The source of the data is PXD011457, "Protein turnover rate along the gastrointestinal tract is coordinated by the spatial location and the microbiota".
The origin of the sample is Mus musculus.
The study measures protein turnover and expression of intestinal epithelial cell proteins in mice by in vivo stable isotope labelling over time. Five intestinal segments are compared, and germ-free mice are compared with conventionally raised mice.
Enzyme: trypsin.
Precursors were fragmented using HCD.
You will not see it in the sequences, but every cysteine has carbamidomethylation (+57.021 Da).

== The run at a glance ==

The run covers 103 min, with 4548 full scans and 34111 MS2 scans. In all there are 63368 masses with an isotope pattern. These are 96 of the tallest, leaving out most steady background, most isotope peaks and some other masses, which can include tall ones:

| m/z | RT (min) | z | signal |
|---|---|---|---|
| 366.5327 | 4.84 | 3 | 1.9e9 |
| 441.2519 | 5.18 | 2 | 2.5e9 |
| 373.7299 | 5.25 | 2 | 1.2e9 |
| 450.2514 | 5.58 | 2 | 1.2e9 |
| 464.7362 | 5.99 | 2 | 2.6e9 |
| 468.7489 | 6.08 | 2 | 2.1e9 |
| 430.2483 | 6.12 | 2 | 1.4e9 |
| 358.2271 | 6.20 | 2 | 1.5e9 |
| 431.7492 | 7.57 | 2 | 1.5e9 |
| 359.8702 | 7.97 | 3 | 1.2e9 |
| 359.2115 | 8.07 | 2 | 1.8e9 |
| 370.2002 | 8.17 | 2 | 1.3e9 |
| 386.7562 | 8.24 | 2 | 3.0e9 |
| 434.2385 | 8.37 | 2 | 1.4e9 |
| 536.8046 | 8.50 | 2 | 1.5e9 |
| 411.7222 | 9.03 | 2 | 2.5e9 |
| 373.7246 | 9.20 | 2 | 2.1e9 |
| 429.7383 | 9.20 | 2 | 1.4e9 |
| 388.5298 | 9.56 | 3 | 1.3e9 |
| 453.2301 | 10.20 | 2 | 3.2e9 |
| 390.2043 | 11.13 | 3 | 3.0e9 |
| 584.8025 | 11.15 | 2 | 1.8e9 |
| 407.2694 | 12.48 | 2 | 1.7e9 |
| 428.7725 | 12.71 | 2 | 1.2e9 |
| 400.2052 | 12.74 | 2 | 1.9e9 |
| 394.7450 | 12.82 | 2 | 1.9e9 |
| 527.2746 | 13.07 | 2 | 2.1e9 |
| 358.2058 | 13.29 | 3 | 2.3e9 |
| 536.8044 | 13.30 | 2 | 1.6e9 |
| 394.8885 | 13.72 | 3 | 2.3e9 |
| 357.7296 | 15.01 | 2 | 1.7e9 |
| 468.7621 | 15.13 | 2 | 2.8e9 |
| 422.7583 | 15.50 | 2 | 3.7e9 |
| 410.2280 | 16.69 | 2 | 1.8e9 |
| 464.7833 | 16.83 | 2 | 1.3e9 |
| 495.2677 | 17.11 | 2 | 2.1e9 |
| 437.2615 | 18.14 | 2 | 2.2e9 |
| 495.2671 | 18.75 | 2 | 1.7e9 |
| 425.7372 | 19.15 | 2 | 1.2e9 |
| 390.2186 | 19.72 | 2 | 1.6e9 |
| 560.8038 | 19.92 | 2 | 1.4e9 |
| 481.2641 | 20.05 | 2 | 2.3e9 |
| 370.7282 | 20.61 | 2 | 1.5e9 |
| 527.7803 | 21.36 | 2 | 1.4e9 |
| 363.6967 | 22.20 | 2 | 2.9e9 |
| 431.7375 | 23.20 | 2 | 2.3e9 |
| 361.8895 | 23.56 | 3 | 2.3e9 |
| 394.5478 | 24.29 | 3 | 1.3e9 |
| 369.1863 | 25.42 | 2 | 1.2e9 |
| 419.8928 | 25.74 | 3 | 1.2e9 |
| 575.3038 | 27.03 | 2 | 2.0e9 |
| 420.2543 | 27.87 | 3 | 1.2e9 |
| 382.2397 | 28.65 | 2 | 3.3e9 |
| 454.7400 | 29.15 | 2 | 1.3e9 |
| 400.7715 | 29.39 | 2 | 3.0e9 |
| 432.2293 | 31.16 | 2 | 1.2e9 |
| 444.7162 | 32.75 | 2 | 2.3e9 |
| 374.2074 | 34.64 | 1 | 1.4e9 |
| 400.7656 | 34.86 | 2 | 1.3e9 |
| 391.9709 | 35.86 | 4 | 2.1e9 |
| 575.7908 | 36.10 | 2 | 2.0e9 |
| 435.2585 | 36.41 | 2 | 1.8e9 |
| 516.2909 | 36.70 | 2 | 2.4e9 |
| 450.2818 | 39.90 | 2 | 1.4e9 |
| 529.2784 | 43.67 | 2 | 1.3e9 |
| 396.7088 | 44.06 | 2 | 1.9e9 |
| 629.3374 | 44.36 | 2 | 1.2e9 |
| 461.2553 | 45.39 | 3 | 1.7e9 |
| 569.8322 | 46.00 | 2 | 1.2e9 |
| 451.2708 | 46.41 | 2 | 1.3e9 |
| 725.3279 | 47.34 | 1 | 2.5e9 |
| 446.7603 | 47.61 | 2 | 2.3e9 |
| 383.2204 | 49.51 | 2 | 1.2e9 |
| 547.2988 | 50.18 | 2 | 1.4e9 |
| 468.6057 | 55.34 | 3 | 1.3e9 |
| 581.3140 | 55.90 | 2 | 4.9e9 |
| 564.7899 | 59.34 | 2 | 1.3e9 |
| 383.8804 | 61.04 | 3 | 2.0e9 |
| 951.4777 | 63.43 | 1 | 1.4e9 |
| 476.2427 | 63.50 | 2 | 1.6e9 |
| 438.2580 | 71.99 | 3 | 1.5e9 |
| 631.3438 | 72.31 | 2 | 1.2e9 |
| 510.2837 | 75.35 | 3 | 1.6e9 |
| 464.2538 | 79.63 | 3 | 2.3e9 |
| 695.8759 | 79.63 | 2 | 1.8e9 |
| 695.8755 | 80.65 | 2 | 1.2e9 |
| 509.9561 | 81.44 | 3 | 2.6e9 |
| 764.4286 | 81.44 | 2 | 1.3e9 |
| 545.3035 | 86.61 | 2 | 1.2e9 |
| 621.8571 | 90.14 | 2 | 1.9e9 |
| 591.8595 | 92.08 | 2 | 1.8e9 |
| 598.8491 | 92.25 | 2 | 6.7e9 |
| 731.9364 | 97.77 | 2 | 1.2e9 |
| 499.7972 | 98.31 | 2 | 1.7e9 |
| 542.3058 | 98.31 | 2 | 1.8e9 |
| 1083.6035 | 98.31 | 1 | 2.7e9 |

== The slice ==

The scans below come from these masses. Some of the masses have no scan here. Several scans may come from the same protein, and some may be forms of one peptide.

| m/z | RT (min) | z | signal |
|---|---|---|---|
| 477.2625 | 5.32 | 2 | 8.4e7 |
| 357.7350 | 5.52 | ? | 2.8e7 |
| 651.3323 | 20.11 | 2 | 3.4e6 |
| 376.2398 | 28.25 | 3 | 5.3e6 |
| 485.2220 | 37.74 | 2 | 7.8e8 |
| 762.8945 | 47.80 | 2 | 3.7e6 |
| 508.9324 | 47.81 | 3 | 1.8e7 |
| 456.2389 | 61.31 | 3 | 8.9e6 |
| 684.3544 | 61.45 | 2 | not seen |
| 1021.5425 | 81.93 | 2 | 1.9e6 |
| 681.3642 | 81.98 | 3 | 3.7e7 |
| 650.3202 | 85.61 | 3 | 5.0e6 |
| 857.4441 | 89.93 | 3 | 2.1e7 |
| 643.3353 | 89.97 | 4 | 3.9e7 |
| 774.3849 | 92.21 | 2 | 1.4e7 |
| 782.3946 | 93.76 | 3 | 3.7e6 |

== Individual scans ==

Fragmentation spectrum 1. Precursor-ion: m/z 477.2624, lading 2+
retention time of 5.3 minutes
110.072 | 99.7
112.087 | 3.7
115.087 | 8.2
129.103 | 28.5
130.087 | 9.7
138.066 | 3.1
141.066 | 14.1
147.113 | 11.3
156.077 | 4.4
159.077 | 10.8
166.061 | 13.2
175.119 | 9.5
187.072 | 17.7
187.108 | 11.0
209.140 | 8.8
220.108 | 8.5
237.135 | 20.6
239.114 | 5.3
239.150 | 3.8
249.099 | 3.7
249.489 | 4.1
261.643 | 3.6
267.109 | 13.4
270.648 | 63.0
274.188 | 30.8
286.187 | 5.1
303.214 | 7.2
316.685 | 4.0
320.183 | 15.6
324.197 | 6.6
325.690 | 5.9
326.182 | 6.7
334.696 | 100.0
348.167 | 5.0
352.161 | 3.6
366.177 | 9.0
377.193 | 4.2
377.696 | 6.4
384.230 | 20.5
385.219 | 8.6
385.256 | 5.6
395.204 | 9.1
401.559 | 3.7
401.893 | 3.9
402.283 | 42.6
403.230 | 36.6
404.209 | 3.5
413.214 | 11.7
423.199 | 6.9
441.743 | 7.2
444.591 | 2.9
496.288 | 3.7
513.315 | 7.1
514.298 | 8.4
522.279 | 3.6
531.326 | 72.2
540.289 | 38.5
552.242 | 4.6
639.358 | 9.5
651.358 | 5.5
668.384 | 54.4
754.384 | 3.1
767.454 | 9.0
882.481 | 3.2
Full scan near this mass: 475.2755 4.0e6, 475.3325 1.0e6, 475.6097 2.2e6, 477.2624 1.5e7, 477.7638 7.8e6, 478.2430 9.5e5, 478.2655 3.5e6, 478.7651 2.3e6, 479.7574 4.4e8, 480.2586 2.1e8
Interpretation: KM[Oxidation]FEVKR (fairly confident, 90%)
Fragment annotation:
ion	m/z
R-NH3 immonium	112.087
y1	175.119
y2-NH3	286.187
y2	303.214
y3-NH3	385.256
y3	402.283
y6-H2O 2+	404.209
y6 2+	413.214
y4-H2O	513.315
y4-NH3	514.298
y4	531.326

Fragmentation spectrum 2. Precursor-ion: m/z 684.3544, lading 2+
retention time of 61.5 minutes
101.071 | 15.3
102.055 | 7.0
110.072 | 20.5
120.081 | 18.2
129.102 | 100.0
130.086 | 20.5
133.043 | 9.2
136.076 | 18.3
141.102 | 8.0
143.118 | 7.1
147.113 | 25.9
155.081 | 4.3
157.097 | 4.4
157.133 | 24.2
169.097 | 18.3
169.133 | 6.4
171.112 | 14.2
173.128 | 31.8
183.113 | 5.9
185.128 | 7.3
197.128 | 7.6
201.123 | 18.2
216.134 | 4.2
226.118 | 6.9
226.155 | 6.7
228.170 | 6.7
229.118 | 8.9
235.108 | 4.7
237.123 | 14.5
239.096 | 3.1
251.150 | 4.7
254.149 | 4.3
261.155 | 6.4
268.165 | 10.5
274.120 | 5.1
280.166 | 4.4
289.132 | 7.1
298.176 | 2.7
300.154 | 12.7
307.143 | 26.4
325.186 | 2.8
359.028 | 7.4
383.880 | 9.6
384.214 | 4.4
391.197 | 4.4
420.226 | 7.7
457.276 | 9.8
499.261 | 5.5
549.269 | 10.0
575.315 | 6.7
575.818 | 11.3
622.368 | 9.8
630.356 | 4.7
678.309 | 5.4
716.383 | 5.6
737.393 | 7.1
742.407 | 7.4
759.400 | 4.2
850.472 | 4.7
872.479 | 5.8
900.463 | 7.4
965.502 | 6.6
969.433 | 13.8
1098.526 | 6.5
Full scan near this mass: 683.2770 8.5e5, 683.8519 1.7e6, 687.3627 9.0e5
Interpretation: IGVKGSFEELCK with an M+1 precursor (confident, 99%)
Fragment annotation:
ion	m/z
E immonium	102.055
F immonium	120.081
y1-H2O	129.102
y1-NH3	130.086
C(cam) immonium	133.043
a2	143.118
y1	147.113
b2	171.112
y2-H2O	289.132
y2	307.143
y3	420.226
y4	549.269
y5	678.309
y8	969.433

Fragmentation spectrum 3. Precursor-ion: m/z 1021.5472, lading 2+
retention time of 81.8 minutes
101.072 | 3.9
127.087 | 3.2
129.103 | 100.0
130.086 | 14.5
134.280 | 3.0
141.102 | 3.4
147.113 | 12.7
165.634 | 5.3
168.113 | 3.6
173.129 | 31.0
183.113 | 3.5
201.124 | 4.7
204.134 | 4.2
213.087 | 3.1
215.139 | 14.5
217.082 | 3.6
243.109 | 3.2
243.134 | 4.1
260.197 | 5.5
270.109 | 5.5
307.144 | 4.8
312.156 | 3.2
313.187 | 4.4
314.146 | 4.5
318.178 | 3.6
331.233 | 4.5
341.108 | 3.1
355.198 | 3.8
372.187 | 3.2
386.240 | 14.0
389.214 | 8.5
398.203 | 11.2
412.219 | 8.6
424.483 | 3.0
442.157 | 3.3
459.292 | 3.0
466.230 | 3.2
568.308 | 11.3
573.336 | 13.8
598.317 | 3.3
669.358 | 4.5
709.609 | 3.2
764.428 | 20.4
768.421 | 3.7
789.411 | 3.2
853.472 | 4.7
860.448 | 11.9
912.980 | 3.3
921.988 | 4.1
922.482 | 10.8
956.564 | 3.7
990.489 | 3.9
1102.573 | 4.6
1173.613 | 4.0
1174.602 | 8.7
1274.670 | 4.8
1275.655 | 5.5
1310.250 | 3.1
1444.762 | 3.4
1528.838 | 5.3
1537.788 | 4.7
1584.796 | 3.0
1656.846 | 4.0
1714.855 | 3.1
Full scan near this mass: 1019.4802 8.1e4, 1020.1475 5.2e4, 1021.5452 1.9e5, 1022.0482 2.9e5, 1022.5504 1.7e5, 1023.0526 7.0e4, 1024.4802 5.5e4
Interpretation: TVKGPDGLTALEATDNQAIK (confident, 99%)
Fragment annotation:
ion	m/z
Q immonium	101.072
y1-H2O	129.103
y1-NH3	130.086
y1	147.113
a2	173.129
b2-H2O	183.113
b2	201.124
y2	260.197
int(GPD)	270.109
int(QAI)	313.187
int(NQA)	314.146
y3	331.233
b4	386.240
int(KGPD)	398.203
y4	459.292
y5	573.336
b6	598.317
b14-NH3 2+	669.358
b8	768.421
y7	789.411
y8	860.448
y10	1102.573
y11	1173.613
y12	1274.670
y14	1444.762
y16	1656.846

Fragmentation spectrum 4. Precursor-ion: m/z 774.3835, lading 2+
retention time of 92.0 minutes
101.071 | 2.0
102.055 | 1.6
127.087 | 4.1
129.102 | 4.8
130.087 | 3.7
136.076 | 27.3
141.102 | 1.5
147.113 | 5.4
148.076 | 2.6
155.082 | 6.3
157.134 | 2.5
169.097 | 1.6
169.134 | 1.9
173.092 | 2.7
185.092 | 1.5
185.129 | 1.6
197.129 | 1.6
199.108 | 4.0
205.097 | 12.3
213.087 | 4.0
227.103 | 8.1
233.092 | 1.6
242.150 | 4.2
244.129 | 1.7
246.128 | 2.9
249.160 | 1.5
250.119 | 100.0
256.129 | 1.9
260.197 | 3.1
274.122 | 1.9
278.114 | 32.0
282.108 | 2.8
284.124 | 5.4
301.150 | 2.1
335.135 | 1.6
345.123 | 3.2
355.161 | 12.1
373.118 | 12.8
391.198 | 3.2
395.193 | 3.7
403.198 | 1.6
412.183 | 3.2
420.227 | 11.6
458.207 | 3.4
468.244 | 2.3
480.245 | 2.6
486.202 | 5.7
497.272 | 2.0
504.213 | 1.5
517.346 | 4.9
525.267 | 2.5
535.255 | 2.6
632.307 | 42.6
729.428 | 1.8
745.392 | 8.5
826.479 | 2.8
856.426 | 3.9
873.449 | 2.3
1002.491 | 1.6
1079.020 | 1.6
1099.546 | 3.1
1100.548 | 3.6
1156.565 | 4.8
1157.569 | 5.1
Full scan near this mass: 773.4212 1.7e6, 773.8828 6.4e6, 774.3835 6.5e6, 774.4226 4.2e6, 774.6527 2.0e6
Interpretation: none found

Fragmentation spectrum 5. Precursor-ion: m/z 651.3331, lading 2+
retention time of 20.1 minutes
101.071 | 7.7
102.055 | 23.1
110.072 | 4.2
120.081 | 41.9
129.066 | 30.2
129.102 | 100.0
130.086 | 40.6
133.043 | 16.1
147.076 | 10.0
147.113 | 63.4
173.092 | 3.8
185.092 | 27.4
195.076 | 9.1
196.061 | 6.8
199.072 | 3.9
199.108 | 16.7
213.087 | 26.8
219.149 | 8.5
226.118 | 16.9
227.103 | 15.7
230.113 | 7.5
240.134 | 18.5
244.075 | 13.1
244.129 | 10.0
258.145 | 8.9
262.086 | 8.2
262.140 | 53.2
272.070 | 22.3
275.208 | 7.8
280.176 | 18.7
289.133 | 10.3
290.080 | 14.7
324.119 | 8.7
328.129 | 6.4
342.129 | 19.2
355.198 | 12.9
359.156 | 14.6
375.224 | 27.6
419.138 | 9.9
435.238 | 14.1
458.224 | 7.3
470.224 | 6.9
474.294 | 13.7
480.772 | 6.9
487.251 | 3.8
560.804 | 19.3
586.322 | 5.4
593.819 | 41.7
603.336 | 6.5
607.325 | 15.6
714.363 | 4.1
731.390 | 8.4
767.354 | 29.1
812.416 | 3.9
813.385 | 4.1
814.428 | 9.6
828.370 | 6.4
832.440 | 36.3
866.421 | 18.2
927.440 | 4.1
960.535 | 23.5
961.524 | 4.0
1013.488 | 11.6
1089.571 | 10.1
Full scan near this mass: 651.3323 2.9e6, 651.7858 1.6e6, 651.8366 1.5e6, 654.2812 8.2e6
Interpretation: DPEKTQEVLDK (confident, 99%)
Fragment annotation:
ion	m/z
Q immonium	101.071
E immonium	102.055
y1-H2O	129.102
y1-NH3	130.086
y1	147.113
a2	185.092
b2-H2O	195.076
int(PE-CO)	199.108
b2	213.087
int(PE)	227.103
int(TQ)	230.113
int(EK-H2O)	240.134
y2-H2O	244.129
int(EK)	258.145
y2	262.140
b3-H2O	324.119
b3	342.129
int(PEK)	355.198
int(TQE)	359.156
y3	375.224
int(TQEV)	458.224
b4	470.224
y4	474.294
y8 2+	480.772
int(EKTQ)	487.251
y10 2+	593.819
y5	603.336
y6-NH3	714.363
y6	731.390
y7-H2O	814.428
b7	828.370
y7	832.440
b8	927.440
y8	960.535
y9	1089.571
Likely co-fragmented peptide: ECFVCTACKK, 2+, precursor 651.79. Ions: y2 275.208, b2 290.080, y3 435.238, y5 607.325, y6 767.354, y7 866.421, y8 1013.488

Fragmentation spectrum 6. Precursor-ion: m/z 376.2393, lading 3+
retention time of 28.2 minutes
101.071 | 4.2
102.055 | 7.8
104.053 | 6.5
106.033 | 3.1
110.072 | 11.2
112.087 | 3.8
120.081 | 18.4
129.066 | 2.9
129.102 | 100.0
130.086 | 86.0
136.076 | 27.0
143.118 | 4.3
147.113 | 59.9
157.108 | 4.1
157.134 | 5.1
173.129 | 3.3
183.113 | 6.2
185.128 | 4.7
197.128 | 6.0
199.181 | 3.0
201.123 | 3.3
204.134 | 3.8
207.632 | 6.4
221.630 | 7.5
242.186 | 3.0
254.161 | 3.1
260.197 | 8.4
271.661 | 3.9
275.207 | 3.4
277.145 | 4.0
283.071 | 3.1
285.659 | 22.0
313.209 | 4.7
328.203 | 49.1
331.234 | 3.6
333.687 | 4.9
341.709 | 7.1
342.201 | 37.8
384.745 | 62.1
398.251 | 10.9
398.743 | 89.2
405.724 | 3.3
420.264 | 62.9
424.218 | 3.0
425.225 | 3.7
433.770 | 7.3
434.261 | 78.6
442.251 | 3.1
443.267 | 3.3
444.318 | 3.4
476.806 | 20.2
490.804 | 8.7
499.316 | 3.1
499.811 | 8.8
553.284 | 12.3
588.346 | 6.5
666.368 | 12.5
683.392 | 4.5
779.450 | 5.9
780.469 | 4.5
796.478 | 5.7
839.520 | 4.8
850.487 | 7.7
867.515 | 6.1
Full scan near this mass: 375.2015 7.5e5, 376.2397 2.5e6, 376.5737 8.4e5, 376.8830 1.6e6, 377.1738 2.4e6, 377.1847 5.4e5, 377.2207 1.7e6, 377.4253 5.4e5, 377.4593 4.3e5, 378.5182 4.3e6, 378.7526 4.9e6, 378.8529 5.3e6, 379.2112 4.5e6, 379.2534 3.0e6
Interpretation: RREQLLALK (confident, 99%)
Fragment annotation:
ion	m/z
Q immonium	101.071
E immonium	102.055
R-NH3 immonium	112.087
y1-H2O	129.102
y1-NH3	130.086
y1	147.113
b2 2+	157.108
int(LA-CO)	157.134
int(LA)	185.128
b3 2+	221.630
y2-H2O	242.186
y2	260.197
b4-NH3 2+	277.145
b4 2+	285.659
b2	313.209
y3	331.234
b5-NH3 2+	333.687
b5 2+	342.201
b6 2+	398.743
b3-NH3	425.225
b7 2+	434.261
b3	442.251
y4	444.318
b8 2+	490.804
b4-NH3	553.284
b5-NH3	666.368
b5	683.392
b6-NH3	779.450
b6	796.478
a7	839.520
b7-NH3	850.487
b7	867.515

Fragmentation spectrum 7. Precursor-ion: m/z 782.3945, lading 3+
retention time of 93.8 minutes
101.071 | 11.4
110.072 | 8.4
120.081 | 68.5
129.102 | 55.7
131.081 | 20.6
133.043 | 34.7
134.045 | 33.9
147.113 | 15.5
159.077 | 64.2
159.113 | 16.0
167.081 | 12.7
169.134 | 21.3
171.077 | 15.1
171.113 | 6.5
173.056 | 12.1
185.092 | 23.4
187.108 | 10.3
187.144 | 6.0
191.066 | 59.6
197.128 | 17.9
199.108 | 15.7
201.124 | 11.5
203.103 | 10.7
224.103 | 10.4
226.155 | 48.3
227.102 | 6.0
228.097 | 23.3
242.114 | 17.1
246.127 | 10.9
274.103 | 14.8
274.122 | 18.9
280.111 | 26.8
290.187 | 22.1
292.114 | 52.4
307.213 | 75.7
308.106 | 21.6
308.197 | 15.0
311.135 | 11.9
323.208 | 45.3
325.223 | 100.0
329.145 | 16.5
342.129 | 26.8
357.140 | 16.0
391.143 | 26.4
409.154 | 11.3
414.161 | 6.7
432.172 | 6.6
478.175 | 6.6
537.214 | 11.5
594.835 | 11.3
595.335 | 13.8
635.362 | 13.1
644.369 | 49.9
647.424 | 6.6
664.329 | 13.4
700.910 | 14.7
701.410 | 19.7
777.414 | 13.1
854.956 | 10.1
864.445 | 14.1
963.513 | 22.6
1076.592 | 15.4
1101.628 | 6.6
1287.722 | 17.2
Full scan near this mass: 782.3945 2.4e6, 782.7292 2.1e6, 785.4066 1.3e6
Interpretation: KPVPPKPEDLSVICFTSGTTGD (confident, 99%)
Fragment annotation:
ion	m/z
F immonium	120.081
int(GT-CO)	131.081
C(cam) immonium	133.043
y1	134.045
int(GT)	159.077
int(SV-CO)	159.113
int(PV-CO)	169.134
y2-H2O	173.056
int(TT-H2O)	185.092
int(SV)	187.108
y2	191.066
int(PV)	197.128
int(PE-CO)	199.108
int(LS)	201.124
int(TT)	203.103
b2	226.155
int(PE)	227.102
int(IC-CO)	246.127
y3-H2O	274.103
int(IC)	274.122
int(CF-CO)	280.111
y3	292.114
b3-H2O	307.213
int(CF)	308.106
b3-NH3	308.197
int(PPK)	323.208
b3	325.223
int(PED)	342.129
int(CFT-H2O)	391.143
int(CFT)	409.154
y5-H2O	432.172
y6	537.214
b11 2+	594.835
b11 2+ iso1	595.335
b12-H2O 2+	635.362
b12 2+	644.369
b6	647.424
int(PPKPED)	664.329
b13 2+	700.910
b13 2+ iso1	701.410
b10	1101.628
b12	1287.722

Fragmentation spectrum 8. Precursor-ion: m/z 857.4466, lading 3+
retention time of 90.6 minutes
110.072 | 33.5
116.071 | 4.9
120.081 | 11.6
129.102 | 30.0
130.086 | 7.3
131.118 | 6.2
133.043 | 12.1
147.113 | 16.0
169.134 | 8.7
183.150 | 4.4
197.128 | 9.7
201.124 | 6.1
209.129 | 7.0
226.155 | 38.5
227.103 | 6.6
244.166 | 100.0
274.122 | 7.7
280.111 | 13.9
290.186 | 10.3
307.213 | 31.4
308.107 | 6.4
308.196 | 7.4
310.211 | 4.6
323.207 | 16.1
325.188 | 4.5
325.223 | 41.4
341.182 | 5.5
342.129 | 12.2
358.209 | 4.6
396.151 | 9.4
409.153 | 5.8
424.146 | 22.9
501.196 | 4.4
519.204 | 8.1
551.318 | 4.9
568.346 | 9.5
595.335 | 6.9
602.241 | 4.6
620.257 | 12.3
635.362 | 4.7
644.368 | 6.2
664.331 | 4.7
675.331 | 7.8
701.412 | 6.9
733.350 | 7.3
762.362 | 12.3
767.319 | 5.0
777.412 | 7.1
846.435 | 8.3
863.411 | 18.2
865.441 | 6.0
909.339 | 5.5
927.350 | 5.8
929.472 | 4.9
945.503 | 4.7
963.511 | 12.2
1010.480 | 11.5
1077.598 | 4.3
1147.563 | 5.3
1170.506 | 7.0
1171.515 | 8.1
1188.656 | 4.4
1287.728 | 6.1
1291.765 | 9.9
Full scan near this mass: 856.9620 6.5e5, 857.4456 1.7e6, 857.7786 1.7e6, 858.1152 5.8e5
Against scan 7, this peptide measures about 225.16 Da heavier. Recurring here: scan 7's b2, b3, b12 and b12 2+. Shifted by that mass: that scan's y6 to 762.362 (y8 here).
Interpretation: KPVPPKPEDLSVICFTSGTTGDPK (confident, 99%)
Fragment annotation:
ion	m/z
F immonium	120.081
y1-H2O	129.102
y1-NH3	130.086
C(cam) immonium	133.043
y1	147.113
int(PV-CO)	169.134
int(PV)	197.128
int(LS)	201.124
b2-NH3	209.129
b2	226.155
int(PE)	227.103
y2	244.166
int(IC)	274.122
int(CF-CO)	280.111
b3-H2O	307.213
int(CF)	308.107
b3-NH3	308.196
int(PPK)	323.207
b3	325.223
y3-H2O	341.182
int(PED)	342.129
int(CFT)	409.153
b10 2+	551.318
b12-H2O 2+	635.362
b12 2+	644.368
int(PPKPED)	664.331
y7	675.331
y8	762.362
y9	863.411
y10	1010.480
y11	1170.506
y11 iso1	1171.515
b11	1188.656
b12	1287.728

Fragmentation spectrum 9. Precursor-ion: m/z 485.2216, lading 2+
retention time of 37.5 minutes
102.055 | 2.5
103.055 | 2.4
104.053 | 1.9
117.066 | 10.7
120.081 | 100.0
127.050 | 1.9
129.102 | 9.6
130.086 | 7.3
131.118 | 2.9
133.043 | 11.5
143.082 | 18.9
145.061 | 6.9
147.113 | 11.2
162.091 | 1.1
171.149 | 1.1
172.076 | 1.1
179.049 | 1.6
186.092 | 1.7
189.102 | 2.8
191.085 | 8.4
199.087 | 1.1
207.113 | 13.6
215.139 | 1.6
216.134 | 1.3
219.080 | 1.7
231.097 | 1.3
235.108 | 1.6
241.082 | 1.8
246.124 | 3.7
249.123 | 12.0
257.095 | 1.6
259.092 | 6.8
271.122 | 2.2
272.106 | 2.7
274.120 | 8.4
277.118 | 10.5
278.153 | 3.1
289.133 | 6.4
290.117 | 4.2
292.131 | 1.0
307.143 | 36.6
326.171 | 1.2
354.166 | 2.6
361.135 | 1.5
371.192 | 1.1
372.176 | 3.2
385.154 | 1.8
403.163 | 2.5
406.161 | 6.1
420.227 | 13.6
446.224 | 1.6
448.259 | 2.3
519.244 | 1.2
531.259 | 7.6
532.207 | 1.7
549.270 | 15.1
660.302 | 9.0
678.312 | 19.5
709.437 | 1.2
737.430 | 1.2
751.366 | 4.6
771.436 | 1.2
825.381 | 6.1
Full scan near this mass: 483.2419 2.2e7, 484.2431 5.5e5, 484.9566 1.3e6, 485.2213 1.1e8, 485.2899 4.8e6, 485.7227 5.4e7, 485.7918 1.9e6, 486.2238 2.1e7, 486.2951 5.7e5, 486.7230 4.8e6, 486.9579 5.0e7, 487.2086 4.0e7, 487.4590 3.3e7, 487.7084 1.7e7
Interpretation: GSFEELCK (confident, 99%)
Fragment annotation:
ion	m/z
E immonium	102.055
a2	117.066
F immonium	120.081
b2-H2O	127.050
y1-H2O	129.102
y1-NH3	130.086
C(cam) immonium	133.043
b2	145.061
y1	147.113
int(SF-CO)	207.113
int(EE-CO)	231.097
int(SF)	235.108
int(EE-H2O)	241.082
int(FE-CO)	249.123
int(EE)	259.092
b3-H2O	274.120
int(FE)	277.118
y2-H2O	289.133
y2-NH3	290.117
b3	292.131
y2	307.143
int(EEL-H2O)	354.166
int(EEL)	372.176
b4-H2O	403.163
int(FEE)	406.161
y3	420.227
int(FEEL)	519.244
y4-H2O	531.259
b5-H2O	532.207
y4	549.270
y5-H2O	660.302
y5	678.312
y6	825.381

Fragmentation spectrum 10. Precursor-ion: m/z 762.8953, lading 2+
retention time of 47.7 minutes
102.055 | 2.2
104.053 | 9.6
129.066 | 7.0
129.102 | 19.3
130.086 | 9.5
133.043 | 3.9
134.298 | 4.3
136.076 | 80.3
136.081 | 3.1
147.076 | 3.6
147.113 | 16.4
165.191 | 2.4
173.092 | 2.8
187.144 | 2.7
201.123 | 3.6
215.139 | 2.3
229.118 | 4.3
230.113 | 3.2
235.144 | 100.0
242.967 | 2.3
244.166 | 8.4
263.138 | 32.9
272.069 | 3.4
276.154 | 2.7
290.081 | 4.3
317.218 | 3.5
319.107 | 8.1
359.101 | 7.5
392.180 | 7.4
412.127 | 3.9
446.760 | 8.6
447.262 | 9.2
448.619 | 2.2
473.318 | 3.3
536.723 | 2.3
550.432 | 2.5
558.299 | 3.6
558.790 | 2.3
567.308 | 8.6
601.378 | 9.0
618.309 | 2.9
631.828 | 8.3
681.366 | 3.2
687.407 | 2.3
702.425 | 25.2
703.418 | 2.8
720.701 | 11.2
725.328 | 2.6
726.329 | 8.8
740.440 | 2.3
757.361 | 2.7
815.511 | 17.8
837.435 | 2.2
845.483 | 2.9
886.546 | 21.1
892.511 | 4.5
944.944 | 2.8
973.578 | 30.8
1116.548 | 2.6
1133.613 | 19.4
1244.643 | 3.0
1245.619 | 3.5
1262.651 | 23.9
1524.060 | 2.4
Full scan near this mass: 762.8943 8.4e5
Interpretation: YVECSALTQRGLK (confident, 99%)
Fragment annotation:
ion	m/z
E immonium	102.055
y1-H2O	129.102
y1-NH3	130.086
C(cam) immonium	133.043
Y immonium	136.076
y1	147.113
int(LT-CO)	187.144
int(VE-CO)	201.123
int(LT)	215.139
int(VE)	229.118
int(TQ)	230.113
a2	235.144
b2	263.138
int(EC-H2O)	272.069
int(EC)	290.081
y3	317.218
int(CSA)	319.107
b3	392.180
y4	473.318
y10-H2O 2+	558.299
y10-NH3 2+	558.790
y10 2+	567.308
y5	601.378
y11 2+	631.828
y12 2+	681.366
y6	702.425
y7	815.511
y8	886.546
y9	973.578
y10	1133.613
y11-H2O	1244.643
y11-NH3	1245.619
y11	1262.651

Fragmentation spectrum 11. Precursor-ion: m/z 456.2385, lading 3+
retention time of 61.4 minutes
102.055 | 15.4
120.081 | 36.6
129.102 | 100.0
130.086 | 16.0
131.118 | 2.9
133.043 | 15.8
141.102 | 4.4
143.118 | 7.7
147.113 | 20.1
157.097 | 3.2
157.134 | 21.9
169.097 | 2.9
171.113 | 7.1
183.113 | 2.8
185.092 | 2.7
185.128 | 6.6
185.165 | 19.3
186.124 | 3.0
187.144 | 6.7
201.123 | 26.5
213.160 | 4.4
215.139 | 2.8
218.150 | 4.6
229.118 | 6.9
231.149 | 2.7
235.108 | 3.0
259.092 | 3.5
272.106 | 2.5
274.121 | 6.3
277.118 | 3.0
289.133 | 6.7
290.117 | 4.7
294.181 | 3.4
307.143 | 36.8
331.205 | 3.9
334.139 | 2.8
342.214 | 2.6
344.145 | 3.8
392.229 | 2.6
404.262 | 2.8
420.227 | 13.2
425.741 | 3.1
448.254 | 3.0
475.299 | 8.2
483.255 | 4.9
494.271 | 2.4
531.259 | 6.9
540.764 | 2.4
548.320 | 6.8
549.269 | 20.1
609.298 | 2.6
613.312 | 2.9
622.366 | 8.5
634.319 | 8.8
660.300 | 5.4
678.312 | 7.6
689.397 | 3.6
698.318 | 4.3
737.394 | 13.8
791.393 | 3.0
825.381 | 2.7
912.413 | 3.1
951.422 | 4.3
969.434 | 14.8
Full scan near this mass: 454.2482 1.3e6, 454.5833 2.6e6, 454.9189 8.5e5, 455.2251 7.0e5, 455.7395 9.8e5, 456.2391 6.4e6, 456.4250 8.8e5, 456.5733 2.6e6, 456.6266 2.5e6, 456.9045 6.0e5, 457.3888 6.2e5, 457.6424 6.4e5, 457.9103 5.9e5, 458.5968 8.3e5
Relative to scan 9, this peptide measures about 397.27 Da heavier. The peaks in common include that scan's y1, y2, y3, y4, y5 and y6. Moved by the same mass: that scan's b3 to 689.397 (b7 here).
Interpretation: IGVKGSFEELCK (confident, 99%)
Fragment annotation:
ion	m/z
E immonium	102.055
F immonium	120.081
y1-H2O	129.102
y1-NH3	130.086
C(cam) immonium	133.043
a2	143.118
y1	147.113
b2	171.113
y2-H2O	289.133
y2-NH3	290.117
y2	307.143
int(GVKG)	342.214
y3	420.227
y4-H2O	531.259
y4	549.269
y5-H2O	660.300
y5	678.312
b7	689.397
y6	825.381
y7	912.413
y8-H2O	951.422
y8	969.434

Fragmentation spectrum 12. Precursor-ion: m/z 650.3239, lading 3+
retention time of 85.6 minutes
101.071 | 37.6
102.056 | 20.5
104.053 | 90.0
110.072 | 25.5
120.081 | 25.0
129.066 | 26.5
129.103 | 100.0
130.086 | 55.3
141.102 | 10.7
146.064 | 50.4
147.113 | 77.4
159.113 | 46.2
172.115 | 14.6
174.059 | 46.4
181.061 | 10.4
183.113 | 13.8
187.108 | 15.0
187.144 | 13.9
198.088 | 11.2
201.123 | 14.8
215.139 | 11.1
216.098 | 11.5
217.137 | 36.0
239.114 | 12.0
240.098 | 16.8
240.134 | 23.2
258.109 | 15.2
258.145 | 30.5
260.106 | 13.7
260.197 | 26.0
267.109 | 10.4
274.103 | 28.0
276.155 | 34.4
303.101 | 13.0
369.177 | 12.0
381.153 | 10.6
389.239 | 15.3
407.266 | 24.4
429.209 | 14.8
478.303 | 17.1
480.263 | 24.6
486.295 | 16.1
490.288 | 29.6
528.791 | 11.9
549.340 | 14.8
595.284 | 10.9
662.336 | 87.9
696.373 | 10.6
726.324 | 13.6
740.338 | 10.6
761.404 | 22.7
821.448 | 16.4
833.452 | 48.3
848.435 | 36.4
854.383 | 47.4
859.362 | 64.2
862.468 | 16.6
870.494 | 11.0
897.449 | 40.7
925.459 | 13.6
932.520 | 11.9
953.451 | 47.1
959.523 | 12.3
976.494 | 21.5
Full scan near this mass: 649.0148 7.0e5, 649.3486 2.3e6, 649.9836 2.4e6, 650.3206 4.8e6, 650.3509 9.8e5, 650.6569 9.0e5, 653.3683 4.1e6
Interpretation: GAMLTHENVVSNM[Oxidation]AAFLK (confident, 99%)
Fragment annotation:
ion	m/z
a2	101.071
E immonium	102.056
M immonium	104.053
H immonium	110.072
F immonium	120.081
b2	129.066
y1-H2O	129.103
y1-NH3	130.086
y1	147.113
b3	260.106
y2	260.197
int(HEN)	381.153
y3	407.266
y4	478.303
y5	549.340
y6	696.373
b7	740.338
y8-CH4SO	833.452
b8	854.383
y8	897.449
a9	925.459
y9-CH4SO	932.520
b9	953.451

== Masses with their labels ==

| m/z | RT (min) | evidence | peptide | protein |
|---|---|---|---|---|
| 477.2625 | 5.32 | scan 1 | KM[Oxidation]FEVKR | Ccdc134 |
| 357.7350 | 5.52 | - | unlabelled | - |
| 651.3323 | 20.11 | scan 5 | DPEKTQEVLDK | Acsl5 |
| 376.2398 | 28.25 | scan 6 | RREQLLALK | Ccdc134 |
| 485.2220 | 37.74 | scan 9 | GSFEELCK | Acsl5 |
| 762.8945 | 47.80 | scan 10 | YVECSALTQRGLK | a variant or close relative of Cdc42 |
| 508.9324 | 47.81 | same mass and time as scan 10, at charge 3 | YVECSALTQRGLK | a variant or close relative of Cdc42 |
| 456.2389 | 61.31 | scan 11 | IGVKGSFEELCK | Acsl5 |
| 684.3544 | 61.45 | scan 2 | IGVKGSFEELCK with an M+1 precursor | Acsl5 |
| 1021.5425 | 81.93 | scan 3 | TVKGPDGLTALEATDNQAIK | Mtpn |
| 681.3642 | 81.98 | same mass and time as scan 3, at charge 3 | TVKGPDGLTALEATDNQAIK | Mtpn |
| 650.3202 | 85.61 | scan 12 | GAMLTHENVVSNM[Oxidation]AAFLK | Acsl5 |
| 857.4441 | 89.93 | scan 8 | KPVPPKPEDLSVICFTSGTTGDPK | Acsl5 |
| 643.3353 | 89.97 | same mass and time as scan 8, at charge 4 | KPVPPKPEDLSVICFTSGTTGDPK | Acsl5 |
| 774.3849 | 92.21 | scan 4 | unlabelled | - |
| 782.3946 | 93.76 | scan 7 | KPVPPKPEDLSVICFTSGTTGD | Acsl5 |

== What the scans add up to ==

- Scans 1 and 6: 2 peptides of Coiled-coil domain-containing protein 134 (Ccdc134, Q8C7V8). These scans cover residues 37-51 of its 229 residues.
- Scans 2, 5, 7, 8, 9, 11 and 12: 6 peptides of Long-chain-fatty-acid--CoA ligase 5 (Acsl5, Q8JZR0). These scans cover residues 246-287, 507-517 and 600-611 of its 683 residues.